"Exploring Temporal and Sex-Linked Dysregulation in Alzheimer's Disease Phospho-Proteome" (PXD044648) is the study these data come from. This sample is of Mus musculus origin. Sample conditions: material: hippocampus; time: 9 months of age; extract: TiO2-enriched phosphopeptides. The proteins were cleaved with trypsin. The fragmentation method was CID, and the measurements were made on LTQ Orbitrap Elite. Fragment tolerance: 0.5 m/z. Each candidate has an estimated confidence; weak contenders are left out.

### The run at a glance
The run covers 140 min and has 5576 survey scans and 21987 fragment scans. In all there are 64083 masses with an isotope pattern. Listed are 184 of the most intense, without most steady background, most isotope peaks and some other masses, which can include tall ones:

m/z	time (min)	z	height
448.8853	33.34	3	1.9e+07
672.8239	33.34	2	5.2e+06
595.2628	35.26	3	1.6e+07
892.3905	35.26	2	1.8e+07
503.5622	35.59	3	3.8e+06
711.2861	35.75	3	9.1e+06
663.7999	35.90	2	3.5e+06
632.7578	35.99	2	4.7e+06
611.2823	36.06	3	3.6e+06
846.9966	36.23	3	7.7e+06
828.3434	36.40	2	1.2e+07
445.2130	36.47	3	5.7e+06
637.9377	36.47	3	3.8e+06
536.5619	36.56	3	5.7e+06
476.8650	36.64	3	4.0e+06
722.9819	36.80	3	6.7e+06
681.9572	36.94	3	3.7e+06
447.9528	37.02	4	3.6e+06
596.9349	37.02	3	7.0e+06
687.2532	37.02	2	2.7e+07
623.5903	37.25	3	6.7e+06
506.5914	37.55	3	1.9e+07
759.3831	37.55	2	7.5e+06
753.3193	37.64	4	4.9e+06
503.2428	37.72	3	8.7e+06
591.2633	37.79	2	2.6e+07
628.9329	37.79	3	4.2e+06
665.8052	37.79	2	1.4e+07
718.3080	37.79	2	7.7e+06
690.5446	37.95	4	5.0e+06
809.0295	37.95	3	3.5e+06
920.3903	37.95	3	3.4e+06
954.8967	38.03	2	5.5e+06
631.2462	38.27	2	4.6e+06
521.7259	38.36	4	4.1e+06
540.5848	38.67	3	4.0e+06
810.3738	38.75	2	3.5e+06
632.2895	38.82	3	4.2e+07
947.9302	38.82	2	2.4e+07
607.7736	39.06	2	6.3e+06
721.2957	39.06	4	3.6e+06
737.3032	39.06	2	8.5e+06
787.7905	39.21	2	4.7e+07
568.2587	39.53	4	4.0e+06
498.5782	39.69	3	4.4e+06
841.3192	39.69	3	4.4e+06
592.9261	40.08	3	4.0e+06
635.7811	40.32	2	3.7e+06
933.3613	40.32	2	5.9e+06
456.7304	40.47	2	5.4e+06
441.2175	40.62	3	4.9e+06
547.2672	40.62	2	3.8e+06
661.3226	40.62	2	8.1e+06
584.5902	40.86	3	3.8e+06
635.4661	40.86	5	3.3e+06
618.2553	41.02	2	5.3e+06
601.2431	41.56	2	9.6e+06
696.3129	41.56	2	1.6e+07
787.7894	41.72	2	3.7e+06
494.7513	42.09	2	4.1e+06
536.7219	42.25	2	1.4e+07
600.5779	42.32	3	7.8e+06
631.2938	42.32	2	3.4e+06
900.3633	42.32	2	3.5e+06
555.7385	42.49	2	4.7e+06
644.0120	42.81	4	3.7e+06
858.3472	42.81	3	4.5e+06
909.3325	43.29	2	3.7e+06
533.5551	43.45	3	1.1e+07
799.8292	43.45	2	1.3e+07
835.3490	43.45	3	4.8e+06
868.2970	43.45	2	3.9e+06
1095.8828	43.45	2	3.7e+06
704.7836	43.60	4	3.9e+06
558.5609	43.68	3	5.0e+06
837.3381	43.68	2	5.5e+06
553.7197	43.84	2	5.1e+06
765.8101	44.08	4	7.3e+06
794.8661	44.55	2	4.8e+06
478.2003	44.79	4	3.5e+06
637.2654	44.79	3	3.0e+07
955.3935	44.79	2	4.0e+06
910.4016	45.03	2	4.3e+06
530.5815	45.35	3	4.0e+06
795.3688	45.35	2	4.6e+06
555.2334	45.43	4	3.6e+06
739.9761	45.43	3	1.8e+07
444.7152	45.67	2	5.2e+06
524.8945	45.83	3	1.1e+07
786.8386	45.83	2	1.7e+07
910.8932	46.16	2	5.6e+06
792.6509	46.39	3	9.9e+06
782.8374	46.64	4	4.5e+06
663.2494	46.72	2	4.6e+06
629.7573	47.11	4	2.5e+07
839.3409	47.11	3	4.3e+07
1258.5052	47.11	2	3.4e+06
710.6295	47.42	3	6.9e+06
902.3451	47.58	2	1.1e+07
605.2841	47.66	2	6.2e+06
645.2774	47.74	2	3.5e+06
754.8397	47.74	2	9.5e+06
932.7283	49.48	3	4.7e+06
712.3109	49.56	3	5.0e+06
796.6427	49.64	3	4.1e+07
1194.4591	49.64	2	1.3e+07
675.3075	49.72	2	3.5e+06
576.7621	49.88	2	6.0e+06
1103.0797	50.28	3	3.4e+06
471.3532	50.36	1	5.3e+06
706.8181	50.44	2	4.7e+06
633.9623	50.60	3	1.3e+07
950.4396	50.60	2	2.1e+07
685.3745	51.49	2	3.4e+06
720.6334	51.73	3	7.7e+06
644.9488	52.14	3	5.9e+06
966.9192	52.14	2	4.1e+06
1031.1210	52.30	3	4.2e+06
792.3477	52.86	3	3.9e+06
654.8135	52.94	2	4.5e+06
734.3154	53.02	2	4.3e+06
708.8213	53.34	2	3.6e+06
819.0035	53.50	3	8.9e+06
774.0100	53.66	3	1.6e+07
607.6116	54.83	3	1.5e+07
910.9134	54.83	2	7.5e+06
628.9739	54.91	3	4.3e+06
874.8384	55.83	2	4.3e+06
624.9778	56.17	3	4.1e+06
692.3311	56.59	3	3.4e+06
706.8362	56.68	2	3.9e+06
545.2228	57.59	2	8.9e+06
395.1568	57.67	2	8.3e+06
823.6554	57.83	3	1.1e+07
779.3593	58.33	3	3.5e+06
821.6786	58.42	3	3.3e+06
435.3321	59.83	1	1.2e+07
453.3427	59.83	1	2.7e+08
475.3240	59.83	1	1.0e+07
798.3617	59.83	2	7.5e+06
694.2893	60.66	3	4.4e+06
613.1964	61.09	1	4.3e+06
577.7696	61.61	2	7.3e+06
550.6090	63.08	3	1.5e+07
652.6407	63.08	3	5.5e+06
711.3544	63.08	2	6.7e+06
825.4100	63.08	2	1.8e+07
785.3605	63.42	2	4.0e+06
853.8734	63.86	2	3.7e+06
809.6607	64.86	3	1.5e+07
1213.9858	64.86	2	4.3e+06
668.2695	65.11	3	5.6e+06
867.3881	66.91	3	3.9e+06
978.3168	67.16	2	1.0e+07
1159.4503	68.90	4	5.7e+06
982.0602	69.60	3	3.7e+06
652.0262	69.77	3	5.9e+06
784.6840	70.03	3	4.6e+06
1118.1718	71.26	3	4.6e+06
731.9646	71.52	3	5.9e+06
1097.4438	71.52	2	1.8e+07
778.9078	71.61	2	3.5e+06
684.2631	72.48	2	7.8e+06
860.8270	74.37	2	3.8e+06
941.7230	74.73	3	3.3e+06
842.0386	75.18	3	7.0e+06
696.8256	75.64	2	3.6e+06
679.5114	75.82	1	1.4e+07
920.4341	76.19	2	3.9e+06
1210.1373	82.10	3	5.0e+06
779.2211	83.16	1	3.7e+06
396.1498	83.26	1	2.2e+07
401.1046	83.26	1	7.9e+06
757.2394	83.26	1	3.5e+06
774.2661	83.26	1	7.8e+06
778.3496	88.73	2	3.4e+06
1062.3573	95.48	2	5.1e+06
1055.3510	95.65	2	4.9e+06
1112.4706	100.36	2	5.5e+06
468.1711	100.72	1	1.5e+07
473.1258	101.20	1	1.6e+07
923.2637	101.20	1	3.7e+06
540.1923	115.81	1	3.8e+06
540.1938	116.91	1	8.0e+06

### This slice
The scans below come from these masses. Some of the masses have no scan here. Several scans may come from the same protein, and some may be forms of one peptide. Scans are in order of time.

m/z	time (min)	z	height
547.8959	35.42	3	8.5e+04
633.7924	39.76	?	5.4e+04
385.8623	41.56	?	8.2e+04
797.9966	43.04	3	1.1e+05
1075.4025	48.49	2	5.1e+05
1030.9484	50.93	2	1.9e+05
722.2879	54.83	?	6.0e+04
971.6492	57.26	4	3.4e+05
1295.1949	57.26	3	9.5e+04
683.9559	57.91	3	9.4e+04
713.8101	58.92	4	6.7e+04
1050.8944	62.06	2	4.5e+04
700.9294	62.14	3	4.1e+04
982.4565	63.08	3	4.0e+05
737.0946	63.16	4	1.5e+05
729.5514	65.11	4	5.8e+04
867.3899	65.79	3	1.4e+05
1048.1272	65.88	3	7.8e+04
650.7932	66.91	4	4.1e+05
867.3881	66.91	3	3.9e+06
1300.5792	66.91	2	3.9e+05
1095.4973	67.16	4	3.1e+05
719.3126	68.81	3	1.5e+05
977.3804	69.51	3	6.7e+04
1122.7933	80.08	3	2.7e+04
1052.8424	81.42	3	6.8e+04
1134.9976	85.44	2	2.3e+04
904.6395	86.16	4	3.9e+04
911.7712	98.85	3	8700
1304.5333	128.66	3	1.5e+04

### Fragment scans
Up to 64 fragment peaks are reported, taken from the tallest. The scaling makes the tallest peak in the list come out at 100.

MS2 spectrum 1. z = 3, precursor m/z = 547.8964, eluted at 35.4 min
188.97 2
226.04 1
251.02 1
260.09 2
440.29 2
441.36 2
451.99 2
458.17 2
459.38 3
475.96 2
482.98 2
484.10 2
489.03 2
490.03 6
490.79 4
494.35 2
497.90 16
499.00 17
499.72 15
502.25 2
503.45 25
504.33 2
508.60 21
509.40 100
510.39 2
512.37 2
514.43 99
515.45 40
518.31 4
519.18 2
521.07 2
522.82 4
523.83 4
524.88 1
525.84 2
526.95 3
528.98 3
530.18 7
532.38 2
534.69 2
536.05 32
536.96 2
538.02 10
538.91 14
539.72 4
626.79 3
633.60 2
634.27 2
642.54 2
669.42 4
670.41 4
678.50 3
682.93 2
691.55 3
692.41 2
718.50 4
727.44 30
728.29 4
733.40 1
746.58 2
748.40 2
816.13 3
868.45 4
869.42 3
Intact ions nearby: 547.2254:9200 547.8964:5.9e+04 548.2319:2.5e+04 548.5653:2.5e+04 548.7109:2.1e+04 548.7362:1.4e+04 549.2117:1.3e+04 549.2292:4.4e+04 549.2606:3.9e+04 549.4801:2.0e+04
Potential peptides:
* STNSHQS(ph)STENELK	0.50
* STNSHQSS(ph)TENELK	0.40
* STNS(ph)HQSSTENELK	0.05
The fragments leave the site open.
Source protein: R3H domain containing 1 (R3hdm1, E9Q9Q2)
Peaks accounted for, taking the likeliest candidate: y9-H3PO4++ at 509.40; y12++ at 727.44; y4 at 503.45; y11++ at 670.41; y12-H3PO4++ at 678.50; y10++ at 626.79; y8++ at 494.35; y2 at 260.09; y4 isotope at 504.33

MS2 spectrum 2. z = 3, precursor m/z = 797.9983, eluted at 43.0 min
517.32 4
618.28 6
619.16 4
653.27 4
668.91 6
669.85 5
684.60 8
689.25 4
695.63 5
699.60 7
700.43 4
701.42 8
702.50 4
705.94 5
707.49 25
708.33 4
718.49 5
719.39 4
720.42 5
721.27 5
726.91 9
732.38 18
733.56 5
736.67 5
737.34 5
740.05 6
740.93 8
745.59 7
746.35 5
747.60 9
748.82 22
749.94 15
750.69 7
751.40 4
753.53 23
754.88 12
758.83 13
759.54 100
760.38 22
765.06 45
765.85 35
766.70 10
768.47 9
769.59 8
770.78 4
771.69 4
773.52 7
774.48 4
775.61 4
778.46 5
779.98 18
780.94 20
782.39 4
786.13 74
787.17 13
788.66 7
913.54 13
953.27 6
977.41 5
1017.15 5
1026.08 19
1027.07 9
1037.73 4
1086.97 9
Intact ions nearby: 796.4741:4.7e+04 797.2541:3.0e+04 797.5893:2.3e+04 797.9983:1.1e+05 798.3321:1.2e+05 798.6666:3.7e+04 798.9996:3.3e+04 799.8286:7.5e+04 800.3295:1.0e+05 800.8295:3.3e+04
Potential peptides:
* SSS(ph)PGAGGGHSTSTSTS(ph)PATTLQR	0.35
* S(ph)SSPGAGGGHSTSTSTS(ph)PATTLQR	0.25
* SS(ph)SPGAGGGHSTSTSTS(ph)PATTLQR	0.10
The fragments leave the site open.
Source protein: IQ motif and Sec7 domain 2 (Iqsec2, A0A9L6KDT1), if the peptide is right
Peaks accounted for, taking the likeliest candidate: y14++ at 759.54; y7 at 786.13; prec-H3PO4+++ at 765.06; y21++ at 1026.08; y7 isotope at 787.17; y18++ at 913.54; b17-H3PO4++ at 754.88; y7-H2O at 768.47; y5 at 618.28; y4 at 517.32; y6 at 689.25

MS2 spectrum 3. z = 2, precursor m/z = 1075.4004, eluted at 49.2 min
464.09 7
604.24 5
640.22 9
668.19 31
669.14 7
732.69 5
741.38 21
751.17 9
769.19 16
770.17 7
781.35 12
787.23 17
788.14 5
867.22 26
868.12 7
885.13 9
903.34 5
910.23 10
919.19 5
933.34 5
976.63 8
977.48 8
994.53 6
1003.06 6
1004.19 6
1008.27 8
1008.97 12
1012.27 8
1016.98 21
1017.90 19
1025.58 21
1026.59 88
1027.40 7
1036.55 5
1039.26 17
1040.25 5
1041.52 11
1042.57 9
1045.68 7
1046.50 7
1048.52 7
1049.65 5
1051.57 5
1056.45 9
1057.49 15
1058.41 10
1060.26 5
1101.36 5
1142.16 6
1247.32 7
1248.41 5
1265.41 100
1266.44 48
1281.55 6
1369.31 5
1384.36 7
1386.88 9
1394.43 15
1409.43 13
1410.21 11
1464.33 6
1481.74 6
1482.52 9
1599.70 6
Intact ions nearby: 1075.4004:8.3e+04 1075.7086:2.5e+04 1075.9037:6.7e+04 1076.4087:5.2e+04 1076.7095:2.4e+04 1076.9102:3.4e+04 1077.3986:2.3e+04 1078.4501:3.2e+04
Potential peptides:
* ES(ph)ESDQEPEEEIGM(ox)TSEK	0.50
* ESES(ph)DQEPEEEIGM(ox)TSEK	0.40
The fragments leave the site open.
Source protein: Ankyrin-2 (Ank2, Q8C8R3)
Peaks accounted for, taking the likeliest candidate: y11 at 1265.41; prec-H3PO4++ at 1026.59; y11 isotope at 1266.44; y6 at 668.19; b7-H2O at 867.22; y9 at 1039.26; b7-H3PO4 at 787.23; y12 at 1394.43; y7 at 781.35; y8 at 910.23; b12 at 1482.52; b7 at 885.13; y6 isotope at 669.14; b12-H3PO4 at 1384.36; y11-H2O at 1247.32; y4 at 464.09; b10-H3PO4 at 1142.16; b12-H2O at 1464.33; y9 isotope at 1040.25; b7-H3PO4 isotope at 788.14; b11 at 1369.31

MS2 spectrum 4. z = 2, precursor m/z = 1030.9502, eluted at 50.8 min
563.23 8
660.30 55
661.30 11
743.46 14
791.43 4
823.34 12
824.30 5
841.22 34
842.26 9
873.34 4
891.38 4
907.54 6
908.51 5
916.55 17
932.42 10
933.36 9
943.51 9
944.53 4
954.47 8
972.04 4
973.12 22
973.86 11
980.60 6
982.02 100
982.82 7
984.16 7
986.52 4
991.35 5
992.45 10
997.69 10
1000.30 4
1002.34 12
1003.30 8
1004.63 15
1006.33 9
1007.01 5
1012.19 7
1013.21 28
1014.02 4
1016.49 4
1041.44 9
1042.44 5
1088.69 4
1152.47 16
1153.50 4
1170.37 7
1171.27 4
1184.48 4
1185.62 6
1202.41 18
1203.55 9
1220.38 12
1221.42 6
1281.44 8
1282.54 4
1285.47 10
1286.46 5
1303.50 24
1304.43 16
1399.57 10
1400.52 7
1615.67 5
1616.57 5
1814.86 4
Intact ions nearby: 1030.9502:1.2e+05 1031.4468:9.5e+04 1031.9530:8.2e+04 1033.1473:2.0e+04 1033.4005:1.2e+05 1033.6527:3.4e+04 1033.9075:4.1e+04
Potential peptides:
* TQSESETQESLT(ph)PSEVTK	0.75
* TQSESETQESLTPS(ph)EVTK	0.20
* TQSESETQESLTPSEVT(ph)K	0.05
The fragments leave the site open.
Source protein: Ankyrin-2 (Ank2, Q8C8R3)
Peaks accounted for, taking the likeliest candidate: prec-H3PO4++ at 982.02; y6 at 660.30; y7 at 841.22; b12-H3PO4 at 1303.50; b11-H2O at 1202.41; y16++ at 916.55; y10-H2O at 1152.47; b12-H3PO4 isotope at 1304.43; y7-H3PO4 at 743.46; b9-H2O at 1002.34; y7-H2O at 823.34; b11 at 1220.38; y6 isotope at 661.30; y12 at 1399.57; y7 isotope at 842.26; y9-H3PO4 at 943.51; b11-H2O isotope at 1203.55; y9 at 1041.44; y8 at 954.47; y11-NH3 at 1281.44; y5 at 563.23; y10 at 1170.37; y17++ at 980.60; b11 isotope at 1221.42; y14 at 1615.67; y9 isotope at 1042.44; y10 isotope at 1171.27; y11-NH3 isotope at 1282.54; b8-H2O at 873.34; y9-H3PO4 isotope at 944.53; b8 at 891.38

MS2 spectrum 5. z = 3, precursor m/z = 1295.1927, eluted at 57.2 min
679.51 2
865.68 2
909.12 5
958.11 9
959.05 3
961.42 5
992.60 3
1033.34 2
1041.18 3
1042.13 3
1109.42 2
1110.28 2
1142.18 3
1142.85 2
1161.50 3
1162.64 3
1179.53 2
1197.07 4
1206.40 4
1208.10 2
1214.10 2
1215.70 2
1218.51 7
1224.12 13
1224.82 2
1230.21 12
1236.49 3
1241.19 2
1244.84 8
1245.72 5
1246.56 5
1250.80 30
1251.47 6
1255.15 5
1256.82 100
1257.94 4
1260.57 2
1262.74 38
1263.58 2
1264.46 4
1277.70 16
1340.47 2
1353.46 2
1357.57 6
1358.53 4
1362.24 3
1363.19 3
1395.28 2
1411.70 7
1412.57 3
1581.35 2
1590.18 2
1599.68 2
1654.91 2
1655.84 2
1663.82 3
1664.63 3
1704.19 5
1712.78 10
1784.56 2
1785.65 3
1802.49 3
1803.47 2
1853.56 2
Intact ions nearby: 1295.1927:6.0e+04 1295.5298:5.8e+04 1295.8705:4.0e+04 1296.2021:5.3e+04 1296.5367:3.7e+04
Potential peptides:
* ETTQPETC(cam)DGHGC(cam)ETVS(ph)PSNSATPVSLGVQS(ph)PEHK	0.75
* ETTQPETC(cam)DGHGC(cam)ETVS(ph)PSNSATPVS(ph)LGVQSPEHK	0.05
The fragments leave the site open.
Source protein: Ankyrin-2 (Ank2, Q8C8R3), if the peptide is right
Peaks accounted for, taking the likeliest candidate: b11 at 1256.82; prec-H3PO4+++ at 1262.74; y31++ or y16-H2O at 1712.78; y18++ at 958.11; y26++ at 1411.70; y12 at 1357.57; y8 at 961.42; y12 isotope at 1358.53; b11 isotope at 1257.94; b16-NH3 at 1785.65; y19-H3PO4++ at 992.60; b25++ at 1362.24; y31-H3PO4++ at 1663.82; y10 at 1161.50; y11 at 1260.57; y12++ at 679.51

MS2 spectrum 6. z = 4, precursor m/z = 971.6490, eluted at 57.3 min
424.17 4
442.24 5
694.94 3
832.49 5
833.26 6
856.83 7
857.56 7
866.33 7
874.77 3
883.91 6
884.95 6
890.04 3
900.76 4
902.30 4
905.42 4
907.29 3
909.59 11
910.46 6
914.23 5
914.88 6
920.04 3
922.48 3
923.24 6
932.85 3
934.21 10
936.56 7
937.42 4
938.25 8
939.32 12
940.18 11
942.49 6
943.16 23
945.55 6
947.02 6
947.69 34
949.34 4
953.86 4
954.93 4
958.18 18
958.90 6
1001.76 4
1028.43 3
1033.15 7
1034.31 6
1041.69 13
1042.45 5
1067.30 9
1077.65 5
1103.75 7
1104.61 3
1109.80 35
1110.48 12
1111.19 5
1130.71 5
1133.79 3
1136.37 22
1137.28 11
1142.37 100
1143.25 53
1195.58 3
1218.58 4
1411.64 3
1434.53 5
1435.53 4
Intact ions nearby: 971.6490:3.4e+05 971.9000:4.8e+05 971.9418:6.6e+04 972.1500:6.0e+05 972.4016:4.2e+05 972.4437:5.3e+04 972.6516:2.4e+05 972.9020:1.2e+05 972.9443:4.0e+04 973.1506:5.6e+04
Potential peptides:
* ETTQPETC(cam)DGHGC(cam)ETVS(ph)PSNSATPVSLGVQS(ph)PEHK	0.35
* ETTQPETC(cam)DGHGC(cam)ETVS(ph)PSNSAT(ph)PVSLGVQSPEHK	0.10
* ETTQPETC(cam)DGHGC(cam)ETVSPSNSAT(ph)PVSLGVQS(ph)PEHK	0.05
* ETTQPETC(cam)DGHGC(cam)ETVS(ph)PSNSATPVS(ph)LGVQSPEHK	0.05
The fragments leave the site open.
Source protein: Ankyrin-2 (Ank2, Q8C8R3), if the peptide is right
Peaks accounted for, taking the likeliest candidate: y31+++ at 1142.37; y30+++ or y31-H3PO4+++ at 1109.80; y31-H2O+++ at 1136.37; y18++ at 958.18; y19++ at 1041.69; y17++ at 909.59; b17-H3PO4++ at 936.56; b4-H2O at 442.24; y26++ at 1411.64; b19-H3PO4++ at 1028.43

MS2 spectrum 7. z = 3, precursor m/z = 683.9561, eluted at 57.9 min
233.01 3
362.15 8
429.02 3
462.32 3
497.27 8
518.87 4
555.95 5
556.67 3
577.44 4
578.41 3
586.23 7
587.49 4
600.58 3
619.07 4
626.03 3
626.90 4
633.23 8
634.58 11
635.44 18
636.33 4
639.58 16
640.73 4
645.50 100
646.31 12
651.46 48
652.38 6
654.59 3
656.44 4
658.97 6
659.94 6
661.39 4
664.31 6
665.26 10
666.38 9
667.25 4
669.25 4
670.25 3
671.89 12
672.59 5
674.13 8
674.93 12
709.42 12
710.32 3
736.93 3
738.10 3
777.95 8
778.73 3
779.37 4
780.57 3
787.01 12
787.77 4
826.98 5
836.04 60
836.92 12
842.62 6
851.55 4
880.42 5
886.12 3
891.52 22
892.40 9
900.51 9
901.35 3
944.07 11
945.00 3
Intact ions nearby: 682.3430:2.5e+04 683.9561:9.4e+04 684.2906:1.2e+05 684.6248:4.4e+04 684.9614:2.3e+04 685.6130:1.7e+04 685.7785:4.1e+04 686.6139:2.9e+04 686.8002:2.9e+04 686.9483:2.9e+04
Potential peptides:
* YSEPRPWS(ph)STDSDSSLR	0.65
* YSEPRPWSS(ph)TDSDSSLR	0.30
The fragments leave the site open.
Source protein: R3H domain containing 1 (R3hdm1, E9Q9Q2)
Peaks accounted for, taking the likeliest candidate: y14++ at 836.04; prec-H3PO4+++ at 651.46; y15-H2O++ at 891.52; y12++ at 709.42; y16++ at 944.07; y15++ at 900.51; b5 at 633.23; b3-H2O at 362.15; y6 at 664.31; y8 at 880.42; y7 at 779.37; b10-H3PO4++ at 587.49; y15-H3PO4++ at 851.55; y10-H3PO4++ at 518.87; y4 at 462.32

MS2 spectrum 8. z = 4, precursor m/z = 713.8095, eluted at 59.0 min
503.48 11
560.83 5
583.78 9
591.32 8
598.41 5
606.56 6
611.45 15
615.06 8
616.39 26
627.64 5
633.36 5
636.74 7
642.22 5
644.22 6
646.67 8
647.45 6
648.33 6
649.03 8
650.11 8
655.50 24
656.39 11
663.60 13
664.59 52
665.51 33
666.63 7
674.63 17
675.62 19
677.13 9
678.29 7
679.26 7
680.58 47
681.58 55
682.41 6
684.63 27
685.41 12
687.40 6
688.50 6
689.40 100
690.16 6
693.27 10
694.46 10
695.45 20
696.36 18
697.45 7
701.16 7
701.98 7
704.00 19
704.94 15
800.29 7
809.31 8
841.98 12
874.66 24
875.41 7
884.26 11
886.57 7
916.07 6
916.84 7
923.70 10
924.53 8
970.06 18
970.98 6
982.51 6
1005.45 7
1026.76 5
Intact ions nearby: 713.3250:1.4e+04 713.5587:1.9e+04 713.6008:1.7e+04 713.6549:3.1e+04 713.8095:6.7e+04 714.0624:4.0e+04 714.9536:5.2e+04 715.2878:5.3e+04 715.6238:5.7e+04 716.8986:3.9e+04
Potential peptides: no peptide assigned

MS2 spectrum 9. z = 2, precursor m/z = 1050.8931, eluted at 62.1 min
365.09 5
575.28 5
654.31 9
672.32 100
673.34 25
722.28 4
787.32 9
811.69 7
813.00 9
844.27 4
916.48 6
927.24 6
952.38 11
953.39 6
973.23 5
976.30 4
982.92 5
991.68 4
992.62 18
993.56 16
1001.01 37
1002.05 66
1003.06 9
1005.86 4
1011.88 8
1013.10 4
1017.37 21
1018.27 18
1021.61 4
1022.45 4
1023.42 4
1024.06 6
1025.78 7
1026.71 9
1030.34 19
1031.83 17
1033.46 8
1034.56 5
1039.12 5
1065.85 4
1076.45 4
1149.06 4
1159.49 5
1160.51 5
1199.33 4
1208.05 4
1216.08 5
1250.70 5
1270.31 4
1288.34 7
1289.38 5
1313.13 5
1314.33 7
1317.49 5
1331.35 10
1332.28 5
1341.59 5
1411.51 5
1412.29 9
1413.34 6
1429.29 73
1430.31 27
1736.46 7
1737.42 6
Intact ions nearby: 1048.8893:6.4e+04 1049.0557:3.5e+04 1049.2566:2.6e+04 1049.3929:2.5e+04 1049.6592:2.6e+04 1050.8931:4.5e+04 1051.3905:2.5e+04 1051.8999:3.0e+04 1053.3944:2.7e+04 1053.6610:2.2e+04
Potential peptides:
* WDS(ph)DNDEENEDPPISMK	0.99
Source protein: DmX-like protein 1 (Dmxl1, Q6PNC0)
Peaks accounted for: y6 at 672.32; b11 at 1429.29; prec-H3PO4++ at 1002.05; b11 isotope at 1430.31; y6 isotope at 673.34; y9 at 1030.34; b11-H3PO4 at 1331.35; b6 at 813.00; y6-H2O at 654.31; y7 at 787.32; b11-NH3 at 1412.29; b10 at 1314.33; b14 at 1736.46; y11 at 1288.34; b14 isotope at 1737.42; y8 at 916.48; b11-NH3 isotope at 1413.34; y11 isotope at 1289.38; y10 at 1159.49; b8-H3PO4 at 973.23; y5 at 575.28; b11-H3PO4 isotope at 1332.28; y3 at 365.09; b7-H3PO4 at 844.27

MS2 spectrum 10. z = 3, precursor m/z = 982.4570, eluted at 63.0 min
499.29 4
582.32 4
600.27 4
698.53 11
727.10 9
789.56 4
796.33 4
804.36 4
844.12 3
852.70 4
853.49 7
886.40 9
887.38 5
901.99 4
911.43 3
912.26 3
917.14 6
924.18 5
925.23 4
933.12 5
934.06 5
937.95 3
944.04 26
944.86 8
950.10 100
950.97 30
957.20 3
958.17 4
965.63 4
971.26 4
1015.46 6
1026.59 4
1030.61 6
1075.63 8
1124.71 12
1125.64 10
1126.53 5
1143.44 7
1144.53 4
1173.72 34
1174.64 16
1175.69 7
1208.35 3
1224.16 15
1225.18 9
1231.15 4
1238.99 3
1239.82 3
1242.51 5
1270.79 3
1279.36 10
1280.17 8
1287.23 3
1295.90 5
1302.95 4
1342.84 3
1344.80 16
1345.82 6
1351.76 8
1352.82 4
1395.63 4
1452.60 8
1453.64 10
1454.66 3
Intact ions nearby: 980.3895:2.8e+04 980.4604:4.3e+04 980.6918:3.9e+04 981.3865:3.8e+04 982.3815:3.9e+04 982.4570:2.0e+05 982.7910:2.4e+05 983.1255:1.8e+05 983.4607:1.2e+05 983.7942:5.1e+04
Potential peptides:
* PC(cam)LQTPVTSERGS(ph)PIVQEPEEASEPK	0.50
* PC(cam)LQTPVTS(ph)ERGSPIVQEPEEASEPK	0.25
* PC(cam)LQTPVT(ph)SERGSPIVQEPEEASEPK	0.25
The fragments leave the site open.
Source protein: Ankyrin-2 (Ank2, Q8C8R3)
Peaks accounted for, taking the likeliest candidate: prec-H3PO4+++ at 950.10; y21++ at 1173.72; y24++ at 1344.80; y22++ at 1224.16; y21-H3PO4++ or y20++ at 1124.71; b13-H3PO4++ at 698.53; y23-H2O++ or y23-NH3++ at 1279.36; y13++ at 727.10; y8 at 886.40; y13 at 1452.60; y19++ at 1075.63; y9 at 1015.46; y8 isotope at 887.38; y11 at 1242.51; y19-H3PO4++ at 1026.59; b13-H3PO4 at 1395.63; b7 at 796.33; b5 at 600.27; b16++ at 901.99; b4 at 499.29; b23++ at 1287.23

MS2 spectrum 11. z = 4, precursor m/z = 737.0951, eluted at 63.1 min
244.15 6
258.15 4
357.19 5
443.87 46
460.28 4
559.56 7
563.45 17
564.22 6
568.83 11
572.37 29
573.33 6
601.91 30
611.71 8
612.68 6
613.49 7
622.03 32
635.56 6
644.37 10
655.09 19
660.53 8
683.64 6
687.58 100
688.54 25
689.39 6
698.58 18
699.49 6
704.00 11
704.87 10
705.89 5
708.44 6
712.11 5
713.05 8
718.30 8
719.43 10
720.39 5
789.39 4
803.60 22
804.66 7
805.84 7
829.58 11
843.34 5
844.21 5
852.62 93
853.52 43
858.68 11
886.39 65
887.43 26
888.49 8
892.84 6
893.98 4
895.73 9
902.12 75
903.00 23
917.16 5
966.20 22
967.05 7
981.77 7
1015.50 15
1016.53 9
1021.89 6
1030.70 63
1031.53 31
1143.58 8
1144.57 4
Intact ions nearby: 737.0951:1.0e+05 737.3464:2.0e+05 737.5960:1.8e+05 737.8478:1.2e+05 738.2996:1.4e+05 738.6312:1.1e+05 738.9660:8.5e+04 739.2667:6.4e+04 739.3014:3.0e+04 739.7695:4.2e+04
Potential peptides:
* PC(cam)LQT(ph)PVTSERGSPIVQEPEEASEPK	0.60
* PC(cam)LQTPVTSERGS(ph)PIVQEPEEASEPK	0.15
* PC(cam)LQTPVT(ph)SERGSPIVQEPEEASEPK	0.05
* PC(cam)LQTPVTS(ph)ERGSPIVQEPEEASEPK	0.05
The fragments leave the site open.
Source protein: Ankyrin-2 (Ank2, Q8C8R3)
Peaks accounted for, taking the likeliest candidate: b15++ at 852.62; b16++ at 902.12; y8 at 886.39; b18++ at 1030.70; y8++ at 443.87; y11++ at 622.03; y10++ at 572.37; y8 isotope at 887.43; b15-H3PO4++ at 803.60; b17++ at 966.20; b12-H3PO4++ at 655.09; b13-H3PO4++ at 698.58; y9 at 1015.50; b12++ at 704.00; y9 isotope at 1016.53; prec-H3PO4++++ at 713.05; b18-H3PO4++ at 981.77; y2 at 244.15; b17-H3PO4++ at 917.16; b2 at 258.15; y7 at 789.39; y4 at 460.28

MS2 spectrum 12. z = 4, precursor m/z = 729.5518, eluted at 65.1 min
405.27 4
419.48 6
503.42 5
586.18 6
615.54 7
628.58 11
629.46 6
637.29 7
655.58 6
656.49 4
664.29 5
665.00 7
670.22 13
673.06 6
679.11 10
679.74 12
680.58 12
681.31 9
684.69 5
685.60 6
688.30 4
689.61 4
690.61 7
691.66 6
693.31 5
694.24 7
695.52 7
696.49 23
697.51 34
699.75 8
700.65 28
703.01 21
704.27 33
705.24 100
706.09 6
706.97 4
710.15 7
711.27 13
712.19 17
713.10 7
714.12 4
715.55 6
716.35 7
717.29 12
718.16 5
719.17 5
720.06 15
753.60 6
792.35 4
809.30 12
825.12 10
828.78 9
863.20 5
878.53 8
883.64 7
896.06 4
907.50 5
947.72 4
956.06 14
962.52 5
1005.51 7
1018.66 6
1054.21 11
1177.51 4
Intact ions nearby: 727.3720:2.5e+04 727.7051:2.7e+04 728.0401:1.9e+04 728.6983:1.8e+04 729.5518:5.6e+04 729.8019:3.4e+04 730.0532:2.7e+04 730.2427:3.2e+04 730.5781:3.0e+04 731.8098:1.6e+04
Potential peptides:
* TEGDS(ph)PAAALS(ph)PQMHQEPVQQDFSGK	0.75
* T(ph)EGDSPAAALS(ph)PQMHQEPVQQDFSGK	0.15
The fragments leave the site open.
Source protein: Ankyrin-2 (Ank2, Q8C8R3)
Peaks accounted for, taking the likeliest candidate: prec-H3PO4++++ at 705.24; y12++ at 700.65; y18+++ at 703.01; b17++ at 956.06; b8-H3PO4 at 711.27; y17+++ at 679.74; y7 or b8 at 809.30; y18++ or b19++ at 1054.21; y6 at 681.31; y15++ at 878.53; y17++ at 1018.66; y6-NH3 at 664.29

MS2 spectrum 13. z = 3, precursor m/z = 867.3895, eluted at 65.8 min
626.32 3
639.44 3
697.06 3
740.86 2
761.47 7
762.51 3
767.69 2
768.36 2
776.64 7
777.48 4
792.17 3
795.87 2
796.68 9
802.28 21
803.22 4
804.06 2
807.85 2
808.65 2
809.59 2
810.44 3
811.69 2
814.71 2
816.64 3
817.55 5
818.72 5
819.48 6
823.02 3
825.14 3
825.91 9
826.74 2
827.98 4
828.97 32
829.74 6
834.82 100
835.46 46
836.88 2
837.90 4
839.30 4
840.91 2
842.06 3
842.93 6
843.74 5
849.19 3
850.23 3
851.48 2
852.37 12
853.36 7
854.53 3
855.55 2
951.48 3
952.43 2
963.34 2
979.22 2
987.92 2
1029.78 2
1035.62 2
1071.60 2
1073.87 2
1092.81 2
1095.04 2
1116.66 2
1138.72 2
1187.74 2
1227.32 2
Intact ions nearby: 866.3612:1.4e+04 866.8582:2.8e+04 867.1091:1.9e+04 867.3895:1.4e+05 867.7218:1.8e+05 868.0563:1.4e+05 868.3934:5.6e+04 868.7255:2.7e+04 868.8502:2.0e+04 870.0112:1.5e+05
Potential peptides:
* KGSS(ph)EES(ph)VDEDRGLVPEPLPTAK	0.35
* KGS(ph)SEES(ph)VDEDRGLVPEPLPTAK	0.35
* KGS(ph)S(ph)EESVDEDRGLVPEPLPTAK	0.25
The fragments leave the site open.
Source protein: Ankyrin-2 (Ank2, Q8C8R3)
Peaks accounted for, taking the likeliest candidate: prec-H3PO4+++ at 834.82; y8 at 852.37; y8 isotope at 853.36; y12++ at 639.44; y9 at 951.48; y13++ at 697.06; y9 isotope at 952.43

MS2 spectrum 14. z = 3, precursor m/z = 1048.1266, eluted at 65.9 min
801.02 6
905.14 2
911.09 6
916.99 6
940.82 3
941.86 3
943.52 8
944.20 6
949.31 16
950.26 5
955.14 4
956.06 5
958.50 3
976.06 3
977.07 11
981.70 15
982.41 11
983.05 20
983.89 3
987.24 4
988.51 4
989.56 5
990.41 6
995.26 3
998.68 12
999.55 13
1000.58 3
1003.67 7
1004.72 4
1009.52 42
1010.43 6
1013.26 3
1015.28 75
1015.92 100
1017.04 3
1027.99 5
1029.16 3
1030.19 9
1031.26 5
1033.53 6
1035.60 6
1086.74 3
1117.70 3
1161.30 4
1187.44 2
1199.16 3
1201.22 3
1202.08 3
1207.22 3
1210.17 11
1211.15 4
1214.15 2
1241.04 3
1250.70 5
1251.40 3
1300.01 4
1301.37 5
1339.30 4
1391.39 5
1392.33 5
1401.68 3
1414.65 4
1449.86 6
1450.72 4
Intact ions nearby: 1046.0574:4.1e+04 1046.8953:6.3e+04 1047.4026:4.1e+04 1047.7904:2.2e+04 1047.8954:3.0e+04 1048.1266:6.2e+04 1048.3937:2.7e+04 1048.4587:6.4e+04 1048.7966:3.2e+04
Potential peptides:
* T(ph)PDSLEPSPLKES(ph)PC(cam)RDSLESSPVEPK via the M+1 peak	0.25
* TPDS(ph)LEPSPLKES(ph)PC(cam)RDSLESSPVEPK via the M+1 peak	0.10
* T(ph)PDSLEPSPLKESPC(cam)RDSLESS(ph)PVEPK via the M+1 peak	0.05
The fragments leave the site open.
Source protein: Ankyrin-2 (Ank2, Q8C8R3), if the peptide is right
Peaks accounted for, taking the likeliest candidate: prec-H3PO4+++ at 1015.28; y16++ or y25-H2O+++ at 949.31; y26-H2O+++ at 981.70; b26+++ at 999.55; y21++ at 1210.17; b18-H3PO4++ at 1030.19

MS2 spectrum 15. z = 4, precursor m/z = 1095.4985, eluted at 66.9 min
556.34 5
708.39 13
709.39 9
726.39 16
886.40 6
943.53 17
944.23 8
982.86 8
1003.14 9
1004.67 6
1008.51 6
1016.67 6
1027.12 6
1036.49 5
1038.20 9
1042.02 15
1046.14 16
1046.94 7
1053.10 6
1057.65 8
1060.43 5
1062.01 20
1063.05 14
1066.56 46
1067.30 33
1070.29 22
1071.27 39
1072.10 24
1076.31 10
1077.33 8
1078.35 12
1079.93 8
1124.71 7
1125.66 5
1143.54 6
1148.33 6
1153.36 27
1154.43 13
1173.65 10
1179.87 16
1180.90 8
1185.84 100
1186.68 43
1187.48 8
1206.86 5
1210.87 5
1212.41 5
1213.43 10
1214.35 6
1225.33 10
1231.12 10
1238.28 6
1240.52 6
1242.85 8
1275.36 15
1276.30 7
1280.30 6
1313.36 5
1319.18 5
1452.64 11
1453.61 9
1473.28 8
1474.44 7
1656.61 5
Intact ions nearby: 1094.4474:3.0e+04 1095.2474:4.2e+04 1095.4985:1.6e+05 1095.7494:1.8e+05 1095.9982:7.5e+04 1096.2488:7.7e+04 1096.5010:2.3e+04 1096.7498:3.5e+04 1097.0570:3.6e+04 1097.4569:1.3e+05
Potential peptides: unidentified

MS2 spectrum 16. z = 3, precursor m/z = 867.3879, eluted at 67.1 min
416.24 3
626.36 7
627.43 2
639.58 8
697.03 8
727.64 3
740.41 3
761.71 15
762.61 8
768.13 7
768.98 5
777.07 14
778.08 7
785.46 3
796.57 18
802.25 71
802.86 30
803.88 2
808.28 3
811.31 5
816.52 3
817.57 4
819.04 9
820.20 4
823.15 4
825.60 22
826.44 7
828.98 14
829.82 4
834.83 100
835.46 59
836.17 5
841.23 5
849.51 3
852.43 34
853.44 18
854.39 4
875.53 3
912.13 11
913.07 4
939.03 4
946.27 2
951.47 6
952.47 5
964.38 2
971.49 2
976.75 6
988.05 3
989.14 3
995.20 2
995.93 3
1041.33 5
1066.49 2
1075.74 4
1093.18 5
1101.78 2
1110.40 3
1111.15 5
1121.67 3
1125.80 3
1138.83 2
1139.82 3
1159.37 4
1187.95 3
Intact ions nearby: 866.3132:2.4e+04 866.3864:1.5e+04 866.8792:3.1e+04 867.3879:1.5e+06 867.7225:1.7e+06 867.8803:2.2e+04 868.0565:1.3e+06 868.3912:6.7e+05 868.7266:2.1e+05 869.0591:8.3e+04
Potential peptides:
* KGS(ph)S(ph)EESVDEDRGLVPEPLPTAK	0.98
Source protein: Ankyrin-2 (Ank2, Q8C8R3)
Peaks accounted for: prec-H3PO4+++ at 834.83; y8 at 852.43; b14++ or b15-H3PO4++ at 825.60; y8 isotope at 853.44; y14++ or b20+++ at 761.71; y17++ at 912.13; y15++ at 819.04; y6 at 626.36; y9 at 951.47; b17-H3PO4++ at 939.03; y11 at 1121.67; b10-H3PO4 at 1110.40; y4 at 416.24; y6 isotope at 627.43; b8 at 964.38; b8-H2O at 946.27

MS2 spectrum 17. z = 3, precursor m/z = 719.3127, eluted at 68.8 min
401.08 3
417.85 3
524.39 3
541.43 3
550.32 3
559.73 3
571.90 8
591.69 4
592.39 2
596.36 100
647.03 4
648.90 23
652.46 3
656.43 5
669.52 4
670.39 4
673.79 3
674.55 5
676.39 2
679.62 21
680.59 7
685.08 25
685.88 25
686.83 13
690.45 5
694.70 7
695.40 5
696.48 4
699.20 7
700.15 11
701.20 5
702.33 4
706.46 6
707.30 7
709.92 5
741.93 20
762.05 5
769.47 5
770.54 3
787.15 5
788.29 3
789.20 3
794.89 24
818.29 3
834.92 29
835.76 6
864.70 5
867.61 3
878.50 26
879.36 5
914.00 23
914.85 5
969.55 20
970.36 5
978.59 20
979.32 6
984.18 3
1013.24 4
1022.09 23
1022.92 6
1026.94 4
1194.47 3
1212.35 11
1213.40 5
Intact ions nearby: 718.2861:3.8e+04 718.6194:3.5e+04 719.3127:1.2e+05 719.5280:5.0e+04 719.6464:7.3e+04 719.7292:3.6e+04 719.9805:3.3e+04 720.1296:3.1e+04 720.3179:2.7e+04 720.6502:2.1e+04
Potential peptides:
* ISEASWLPEEHY(ph)SSSPEK	0.50
* ISEASWLPEEHYSSS(ph)PEK	0.30
* ISEASWLPEEHYSS(ph)SPEK	0.10
* ISEASWLPEEHYS(ph)SSPEK	0.05
The fragments leave the site open.
Source protein: DmX-like protein 1 (Dmxl1, Q6PNC0)
Peaks accounted for, taking the likeliest candidate: y13++ at 834.92; y14++ at 878.50; y11++ at 685.08; y17++ at 1022.09; y15++ at 914.00; y16-H2O++ at 969.55; y16++ at 978.59; y12++ at 741.93; b10++ at 571.90; b7-H2O at 769.47; b4 at 401.08; b7-H2O isotope at 770.54

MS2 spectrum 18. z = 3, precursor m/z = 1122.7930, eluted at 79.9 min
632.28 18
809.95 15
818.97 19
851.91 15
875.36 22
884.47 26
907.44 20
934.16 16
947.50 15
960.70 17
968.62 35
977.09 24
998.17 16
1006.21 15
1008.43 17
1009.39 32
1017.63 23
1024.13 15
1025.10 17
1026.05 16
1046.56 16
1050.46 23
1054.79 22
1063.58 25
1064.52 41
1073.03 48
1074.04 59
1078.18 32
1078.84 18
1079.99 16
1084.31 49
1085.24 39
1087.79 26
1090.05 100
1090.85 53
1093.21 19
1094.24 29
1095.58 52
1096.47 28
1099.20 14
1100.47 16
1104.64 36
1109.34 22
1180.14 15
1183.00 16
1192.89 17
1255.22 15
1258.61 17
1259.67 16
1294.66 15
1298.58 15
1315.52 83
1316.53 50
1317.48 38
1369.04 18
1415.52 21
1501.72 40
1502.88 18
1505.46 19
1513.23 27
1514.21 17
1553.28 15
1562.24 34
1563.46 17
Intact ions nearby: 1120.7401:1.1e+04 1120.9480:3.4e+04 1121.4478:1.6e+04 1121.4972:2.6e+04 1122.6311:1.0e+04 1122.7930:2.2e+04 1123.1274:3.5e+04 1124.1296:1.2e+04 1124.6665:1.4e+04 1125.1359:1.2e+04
Potential peptides:
* ESESS(ph)DHPPM(ox)VSEEDISVGYSTFQDC(cam)LPK	0.25
* ESES(ph)SDHPPM(ox)VSEEDISVGYSTFQDC(cam)LPK	0.25
* ES(ph)ESSDHPPM(ox)VSEEDISVGYSTFQDC(cam)LPK	0.25
* ESESSDHPPM(ox)VS(ph)EEDISVGYSTFQDC(cam)LPK	0.20
The fragments leave the site open.
Source protein: Ankyrin-2 (Ank2, Q8C8R3)
Peaks accounted for, taking the likeliest candidate: prec-H3PO4+++ at 1090.05; y11 at 1315.52; y9 at 1095.58; y11 isotope at 1316.53; y13 at 1501.72; b27++ at 1562.24; y9 isotope at 1096.47; b27-H3PO4++ at 1513.23; y19++ or b20-H3PO4++ at 1087.79; b16-H3PO4++ at 884.47; b17++ at 977.09; b18-H2O++ at 1017.63; b19++ at 1054.79; y7 at 907.44; b26++ at 1505.46; y5 at 632.28; y13 isotope at 1502.88; y8 at 1008.43; y10 at 1258.61; y10 isotope at 1259.67; b27-H2O++ at 1553.28; b23-H3PO4++ at 1255.22; b21++ at 1180.14; b19-H3PO4++ at 1006.21; y11-NH3 at 1298.58

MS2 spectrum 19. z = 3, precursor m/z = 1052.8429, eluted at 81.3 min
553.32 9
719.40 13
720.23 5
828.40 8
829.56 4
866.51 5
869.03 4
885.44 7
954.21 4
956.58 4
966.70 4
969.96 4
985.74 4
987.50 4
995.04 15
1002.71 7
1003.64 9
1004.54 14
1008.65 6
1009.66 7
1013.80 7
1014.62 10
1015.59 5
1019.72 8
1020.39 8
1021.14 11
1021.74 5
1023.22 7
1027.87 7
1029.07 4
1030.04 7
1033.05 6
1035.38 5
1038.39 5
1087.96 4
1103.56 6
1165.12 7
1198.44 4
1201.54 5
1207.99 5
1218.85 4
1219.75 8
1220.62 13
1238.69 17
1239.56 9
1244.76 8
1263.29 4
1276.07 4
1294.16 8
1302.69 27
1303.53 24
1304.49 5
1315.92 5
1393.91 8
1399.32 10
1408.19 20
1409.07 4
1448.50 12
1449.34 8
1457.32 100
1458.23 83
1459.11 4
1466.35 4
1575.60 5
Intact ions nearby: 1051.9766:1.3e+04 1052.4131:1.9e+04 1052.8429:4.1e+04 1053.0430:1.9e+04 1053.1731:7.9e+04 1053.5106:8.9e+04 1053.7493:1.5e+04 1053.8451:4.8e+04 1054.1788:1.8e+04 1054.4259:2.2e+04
Potential peptides:
* VQPPSPLPSSIDSNSS(ph)PEEATQFQPIVPK	0.50
* VQPPSPLPSSIDSNS(ph)SPEEATQFQPIVPK	0.15
* VQPPSPLPSSIDSNSSPEEAT(ph)QFQPIVPK	0.10
* VQPPSPLPSSIDS(ph)NSSPEEATQFQPIVPK	0.10
The fragments leave the site open.
Source protein: Ankyrin-2 (Ank2, Q8C8R3)
Peaks accounted for, taking the likeliest candidate: b27++ at 1457.32; b24++ at 1302.69; b23++ at 1238.69; b7 at 719.40; y5 at 553.32; prec-H3PO4+++ at 1020.39; y22++ at 1219.75; y7 at 828.40; b9-H2O at 885.44; b22++ at 1165.12; b11 at 1103.56; b7 isotope at 720.23; b16-H3PO4 at 1575.60; b12-NH3 at 1201.54; y17++ at 969.96; y8 at 956.58; y7 isotope at 829.56

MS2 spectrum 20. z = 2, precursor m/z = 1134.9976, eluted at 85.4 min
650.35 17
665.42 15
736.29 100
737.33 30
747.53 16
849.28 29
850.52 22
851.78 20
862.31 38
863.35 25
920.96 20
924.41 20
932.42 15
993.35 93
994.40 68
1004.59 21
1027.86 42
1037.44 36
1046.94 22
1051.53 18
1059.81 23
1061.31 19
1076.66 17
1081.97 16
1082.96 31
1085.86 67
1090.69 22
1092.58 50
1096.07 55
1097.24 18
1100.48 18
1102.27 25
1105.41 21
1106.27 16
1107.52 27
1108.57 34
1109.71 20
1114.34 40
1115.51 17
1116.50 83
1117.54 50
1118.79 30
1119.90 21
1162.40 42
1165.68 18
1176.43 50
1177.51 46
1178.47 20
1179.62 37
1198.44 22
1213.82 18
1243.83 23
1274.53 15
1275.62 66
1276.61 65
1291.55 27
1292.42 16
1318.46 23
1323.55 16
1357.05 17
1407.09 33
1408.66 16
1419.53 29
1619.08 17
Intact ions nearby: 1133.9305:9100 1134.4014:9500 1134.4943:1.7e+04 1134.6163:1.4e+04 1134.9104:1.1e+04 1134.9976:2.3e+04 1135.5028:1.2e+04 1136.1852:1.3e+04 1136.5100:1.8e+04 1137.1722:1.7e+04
Potential peptides: no reliable match

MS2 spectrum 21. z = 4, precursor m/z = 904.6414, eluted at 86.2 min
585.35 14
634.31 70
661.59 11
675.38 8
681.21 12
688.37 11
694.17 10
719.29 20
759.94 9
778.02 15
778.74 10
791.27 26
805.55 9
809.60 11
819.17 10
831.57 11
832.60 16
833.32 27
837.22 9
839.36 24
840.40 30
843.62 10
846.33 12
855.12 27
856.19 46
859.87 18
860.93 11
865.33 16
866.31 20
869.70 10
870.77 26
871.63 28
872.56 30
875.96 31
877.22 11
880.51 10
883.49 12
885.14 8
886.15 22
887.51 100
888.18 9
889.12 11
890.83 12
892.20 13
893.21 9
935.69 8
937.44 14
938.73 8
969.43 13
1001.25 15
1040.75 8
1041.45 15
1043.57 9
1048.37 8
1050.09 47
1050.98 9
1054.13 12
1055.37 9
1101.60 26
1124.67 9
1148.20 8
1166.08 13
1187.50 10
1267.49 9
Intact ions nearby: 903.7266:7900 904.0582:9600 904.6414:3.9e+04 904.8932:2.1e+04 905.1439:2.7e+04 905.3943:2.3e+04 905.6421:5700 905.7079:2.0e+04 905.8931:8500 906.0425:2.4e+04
Potential peptides:
* LIPLDEEC(cam)AMDETPYVETLEPGGSGGS(ph)PDGAGGSK	0.75
* LIPLDEEC(cam)AMDETPYVETLEPGGSGGSPDGAGGS(ph)K	0.05
The fragments leave the site open.
Source protein: Serine/threonine-protein phosphatase 1 regulatory subunit 10 (Ppp1r10, Q80W00), if the peptide is right
Peaks accounted for, taking the likeliest candidate: y15++ at 634.31; y22++ at 1050.09; b9 at 1041.45; y11 at 969.43; b18++ at 1054.13; y8 at 688.37; y15 at 1267.49; y22-H2O++ at 1040.75

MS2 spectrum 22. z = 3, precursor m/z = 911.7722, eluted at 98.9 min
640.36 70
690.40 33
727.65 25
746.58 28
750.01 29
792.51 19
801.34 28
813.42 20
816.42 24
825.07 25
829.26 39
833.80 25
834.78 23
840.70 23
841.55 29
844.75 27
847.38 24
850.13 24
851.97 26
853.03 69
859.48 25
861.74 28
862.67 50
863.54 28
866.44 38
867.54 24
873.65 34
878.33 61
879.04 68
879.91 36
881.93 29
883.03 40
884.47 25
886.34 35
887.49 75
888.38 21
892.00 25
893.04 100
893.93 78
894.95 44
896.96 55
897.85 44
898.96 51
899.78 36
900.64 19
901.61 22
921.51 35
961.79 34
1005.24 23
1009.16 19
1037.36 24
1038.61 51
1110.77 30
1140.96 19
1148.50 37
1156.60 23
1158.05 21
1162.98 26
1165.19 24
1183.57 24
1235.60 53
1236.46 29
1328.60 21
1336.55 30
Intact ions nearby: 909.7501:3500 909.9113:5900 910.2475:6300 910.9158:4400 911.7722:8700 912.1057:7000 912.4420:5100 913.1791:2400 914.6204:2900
Potential peptides:
* PGDTGLVPLAYVTLTPTPSS(ph)PPGSSQN	0.35
* GPDTGLVPLAYVTLTPTPSS(ph)PPGSSQN	0.30
The peaks leave doubt about the order of one residue pair.
Peaks accounted for, taking the likeliest candidate: b7 at 640.36; prec-H3PO4+++ at 879.04; y12 at 1235.60; b10 at 921.51; y13 at 1336.55; y12 isotope at 1236.46; b15++ at 750.01; y10 at 1037.36; b12 at 1183.57

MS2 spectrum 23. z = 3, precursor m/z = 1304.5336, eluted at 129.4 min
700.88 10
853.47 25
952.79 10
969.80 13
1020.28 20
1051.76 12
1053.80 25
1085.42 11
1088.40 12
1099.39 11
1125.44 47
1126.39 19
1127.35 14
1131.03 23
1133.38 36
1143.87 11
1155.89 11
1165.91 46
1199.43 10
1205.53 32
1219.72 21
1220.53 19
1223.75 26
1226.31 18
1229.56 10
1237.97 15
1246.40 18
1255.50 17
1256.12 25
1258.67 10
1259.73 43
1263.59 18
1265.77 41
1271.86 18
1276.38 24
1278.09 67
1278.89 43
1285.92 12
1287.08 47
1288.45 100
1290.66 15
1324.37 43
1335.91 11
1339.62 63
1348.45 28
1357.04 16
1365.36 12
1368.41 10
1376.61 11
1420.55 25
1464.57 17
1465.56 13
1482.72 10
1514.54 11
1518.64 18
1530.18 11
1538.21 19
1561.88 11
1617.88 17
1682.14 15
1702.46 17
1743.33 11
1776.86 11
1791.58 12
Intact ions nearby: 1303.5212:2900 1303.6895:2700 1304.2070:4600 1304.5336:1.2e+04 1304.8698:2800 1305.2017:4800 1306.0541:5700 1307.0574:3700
Potential peptides: none found

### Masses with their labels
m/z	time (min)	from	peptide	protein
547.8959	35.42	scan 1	STNSHQS(ph)STENELK (site uncertain)	R3hdm1
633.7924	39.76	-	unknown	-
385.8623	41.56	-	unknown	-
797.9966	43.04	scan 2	SSS(ph)PGAGGGHSTSTSTS(ph)PATTLQR (only a guess)	Iqsec2, if the peptide is right
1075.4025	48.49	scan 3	ES(ph)ESDQEPEEEIGM(ox)TSEK (site uncertain)	Ank2
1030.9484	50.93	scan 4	TQSESETQESLT(ph)PSEVTK (site uncertain)	Ank2
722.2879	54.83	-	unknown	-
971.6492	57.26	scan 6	ETTQPETC(cam)DGHGC(cam)ETVS(ph)PSNSATPVSLGVQS(ph)PEHK (only a guess)	Ank2, if the peptide is right
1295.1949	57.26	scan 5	ETTQPETC(cam)DGHGC(cam)ETVS(ph)PSNSATPVSLGVQS(ph)PEHK (uncertain)	Ank2, if the peptide is right
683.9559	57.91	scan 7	YSEPRPWS(ph)STDSDSSLR (site uncertain)	R3hdm1
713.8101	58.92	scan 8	unknown	-
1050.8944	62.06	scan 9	WDS(ph)DNDEENEDPPISMK	Dmxl1
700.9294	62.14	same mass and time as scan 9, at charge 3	WDS(ph)DNDEENEDPPISMK	Dmxl1
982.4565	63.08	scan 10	PC(cam)LQTPVTSERGS(ph)PIVQEPEEASEPK (site uncertain)	Ank2
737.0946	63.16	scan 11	PC(cam)LQT(ph)PVTSERGSPIVQEPEEASEPK (site uncertain)	Ank2
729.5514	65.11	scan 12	TEGDS(ph)PAAALS(ph)PQMHQEPVQQDFSGK (site uncertain)	Ank2
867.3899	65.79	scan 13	KGSS(ph)EES(ph)VDEDRGLVPEPLPTAK (site uncertain)	Ank2
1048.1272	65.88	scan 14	T(ph)PDSLEPSPLKES(ph)PC(cam)RDSLESSPVEPK via the M+1 peak (only a guess)	Ank2, if the peptide is right
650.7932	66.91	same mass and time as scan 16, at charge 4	KGS(ph)S(ph)EESVDEDRGLVPEPLPTAK	Ank2
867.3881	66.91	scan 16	KGS(ph)S(ph)EESVDEDRGLVPEPLPTAK	Ank2
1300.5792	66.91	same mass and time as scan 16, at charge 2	KGS(ph)S(ph)EESVDEDRGLVPEPLPTAK	Ank2
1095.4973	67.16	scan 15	unknown	-
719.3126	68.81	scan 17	ISEASWLPEEHY(ph)SSSPEK (site uncertain)	Dmxl1
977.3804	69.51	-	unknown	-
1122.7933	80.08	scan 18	ESESS(ph)DHPPM(ox)VSEEDISVGYSTFQDC(cam)LPK (site uncertain)	Ank2
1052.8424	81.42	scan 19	VQPPSPLPSSIDSNSS(ph)PEEATQFQPIVPK (site uncertain)	Ank2
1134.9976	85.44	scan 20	unknown	-
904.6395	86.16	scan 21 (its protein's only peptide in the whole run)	LIPLDEEC(cam)AMDETPYVETLEPGGSGGS(ph)PDGAGGSK (uncertain)	Ppp1r10, if the peptide is right (rests on one peptide)
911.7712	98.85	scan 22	PGDTGLVPLAYVTLTPTPSS(ph)PPGSSQN (only a guess)	-
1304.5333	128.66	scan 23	unknown	-

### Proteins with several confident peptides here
- Scans 1 and 7: 2 peptides of R3H domain containing 1 (R3hdm1, E9Q9Q2). These scans cover residues 340-370 of its 1135 residues.
- Scans 3, 4, 10, 11, 12, 13, 16, 18 and 19: 7 peptides of Ankyrin-2 (Ank2, Q8C8R3). These scans cover residues 1425-1442, 1697-1719, 2322-2339, 2649-2677, 3653-3707 and 3752-3777 of its 3898 residues. Scans 5, 6 and 14 may belong here too.
- Scans 9 and 17: 2 peptides of DmX-like protein 1 (Dmxl1, Q6PNC0). These scans cover residues 902-919 and 1963-1979 of its 3013 residues.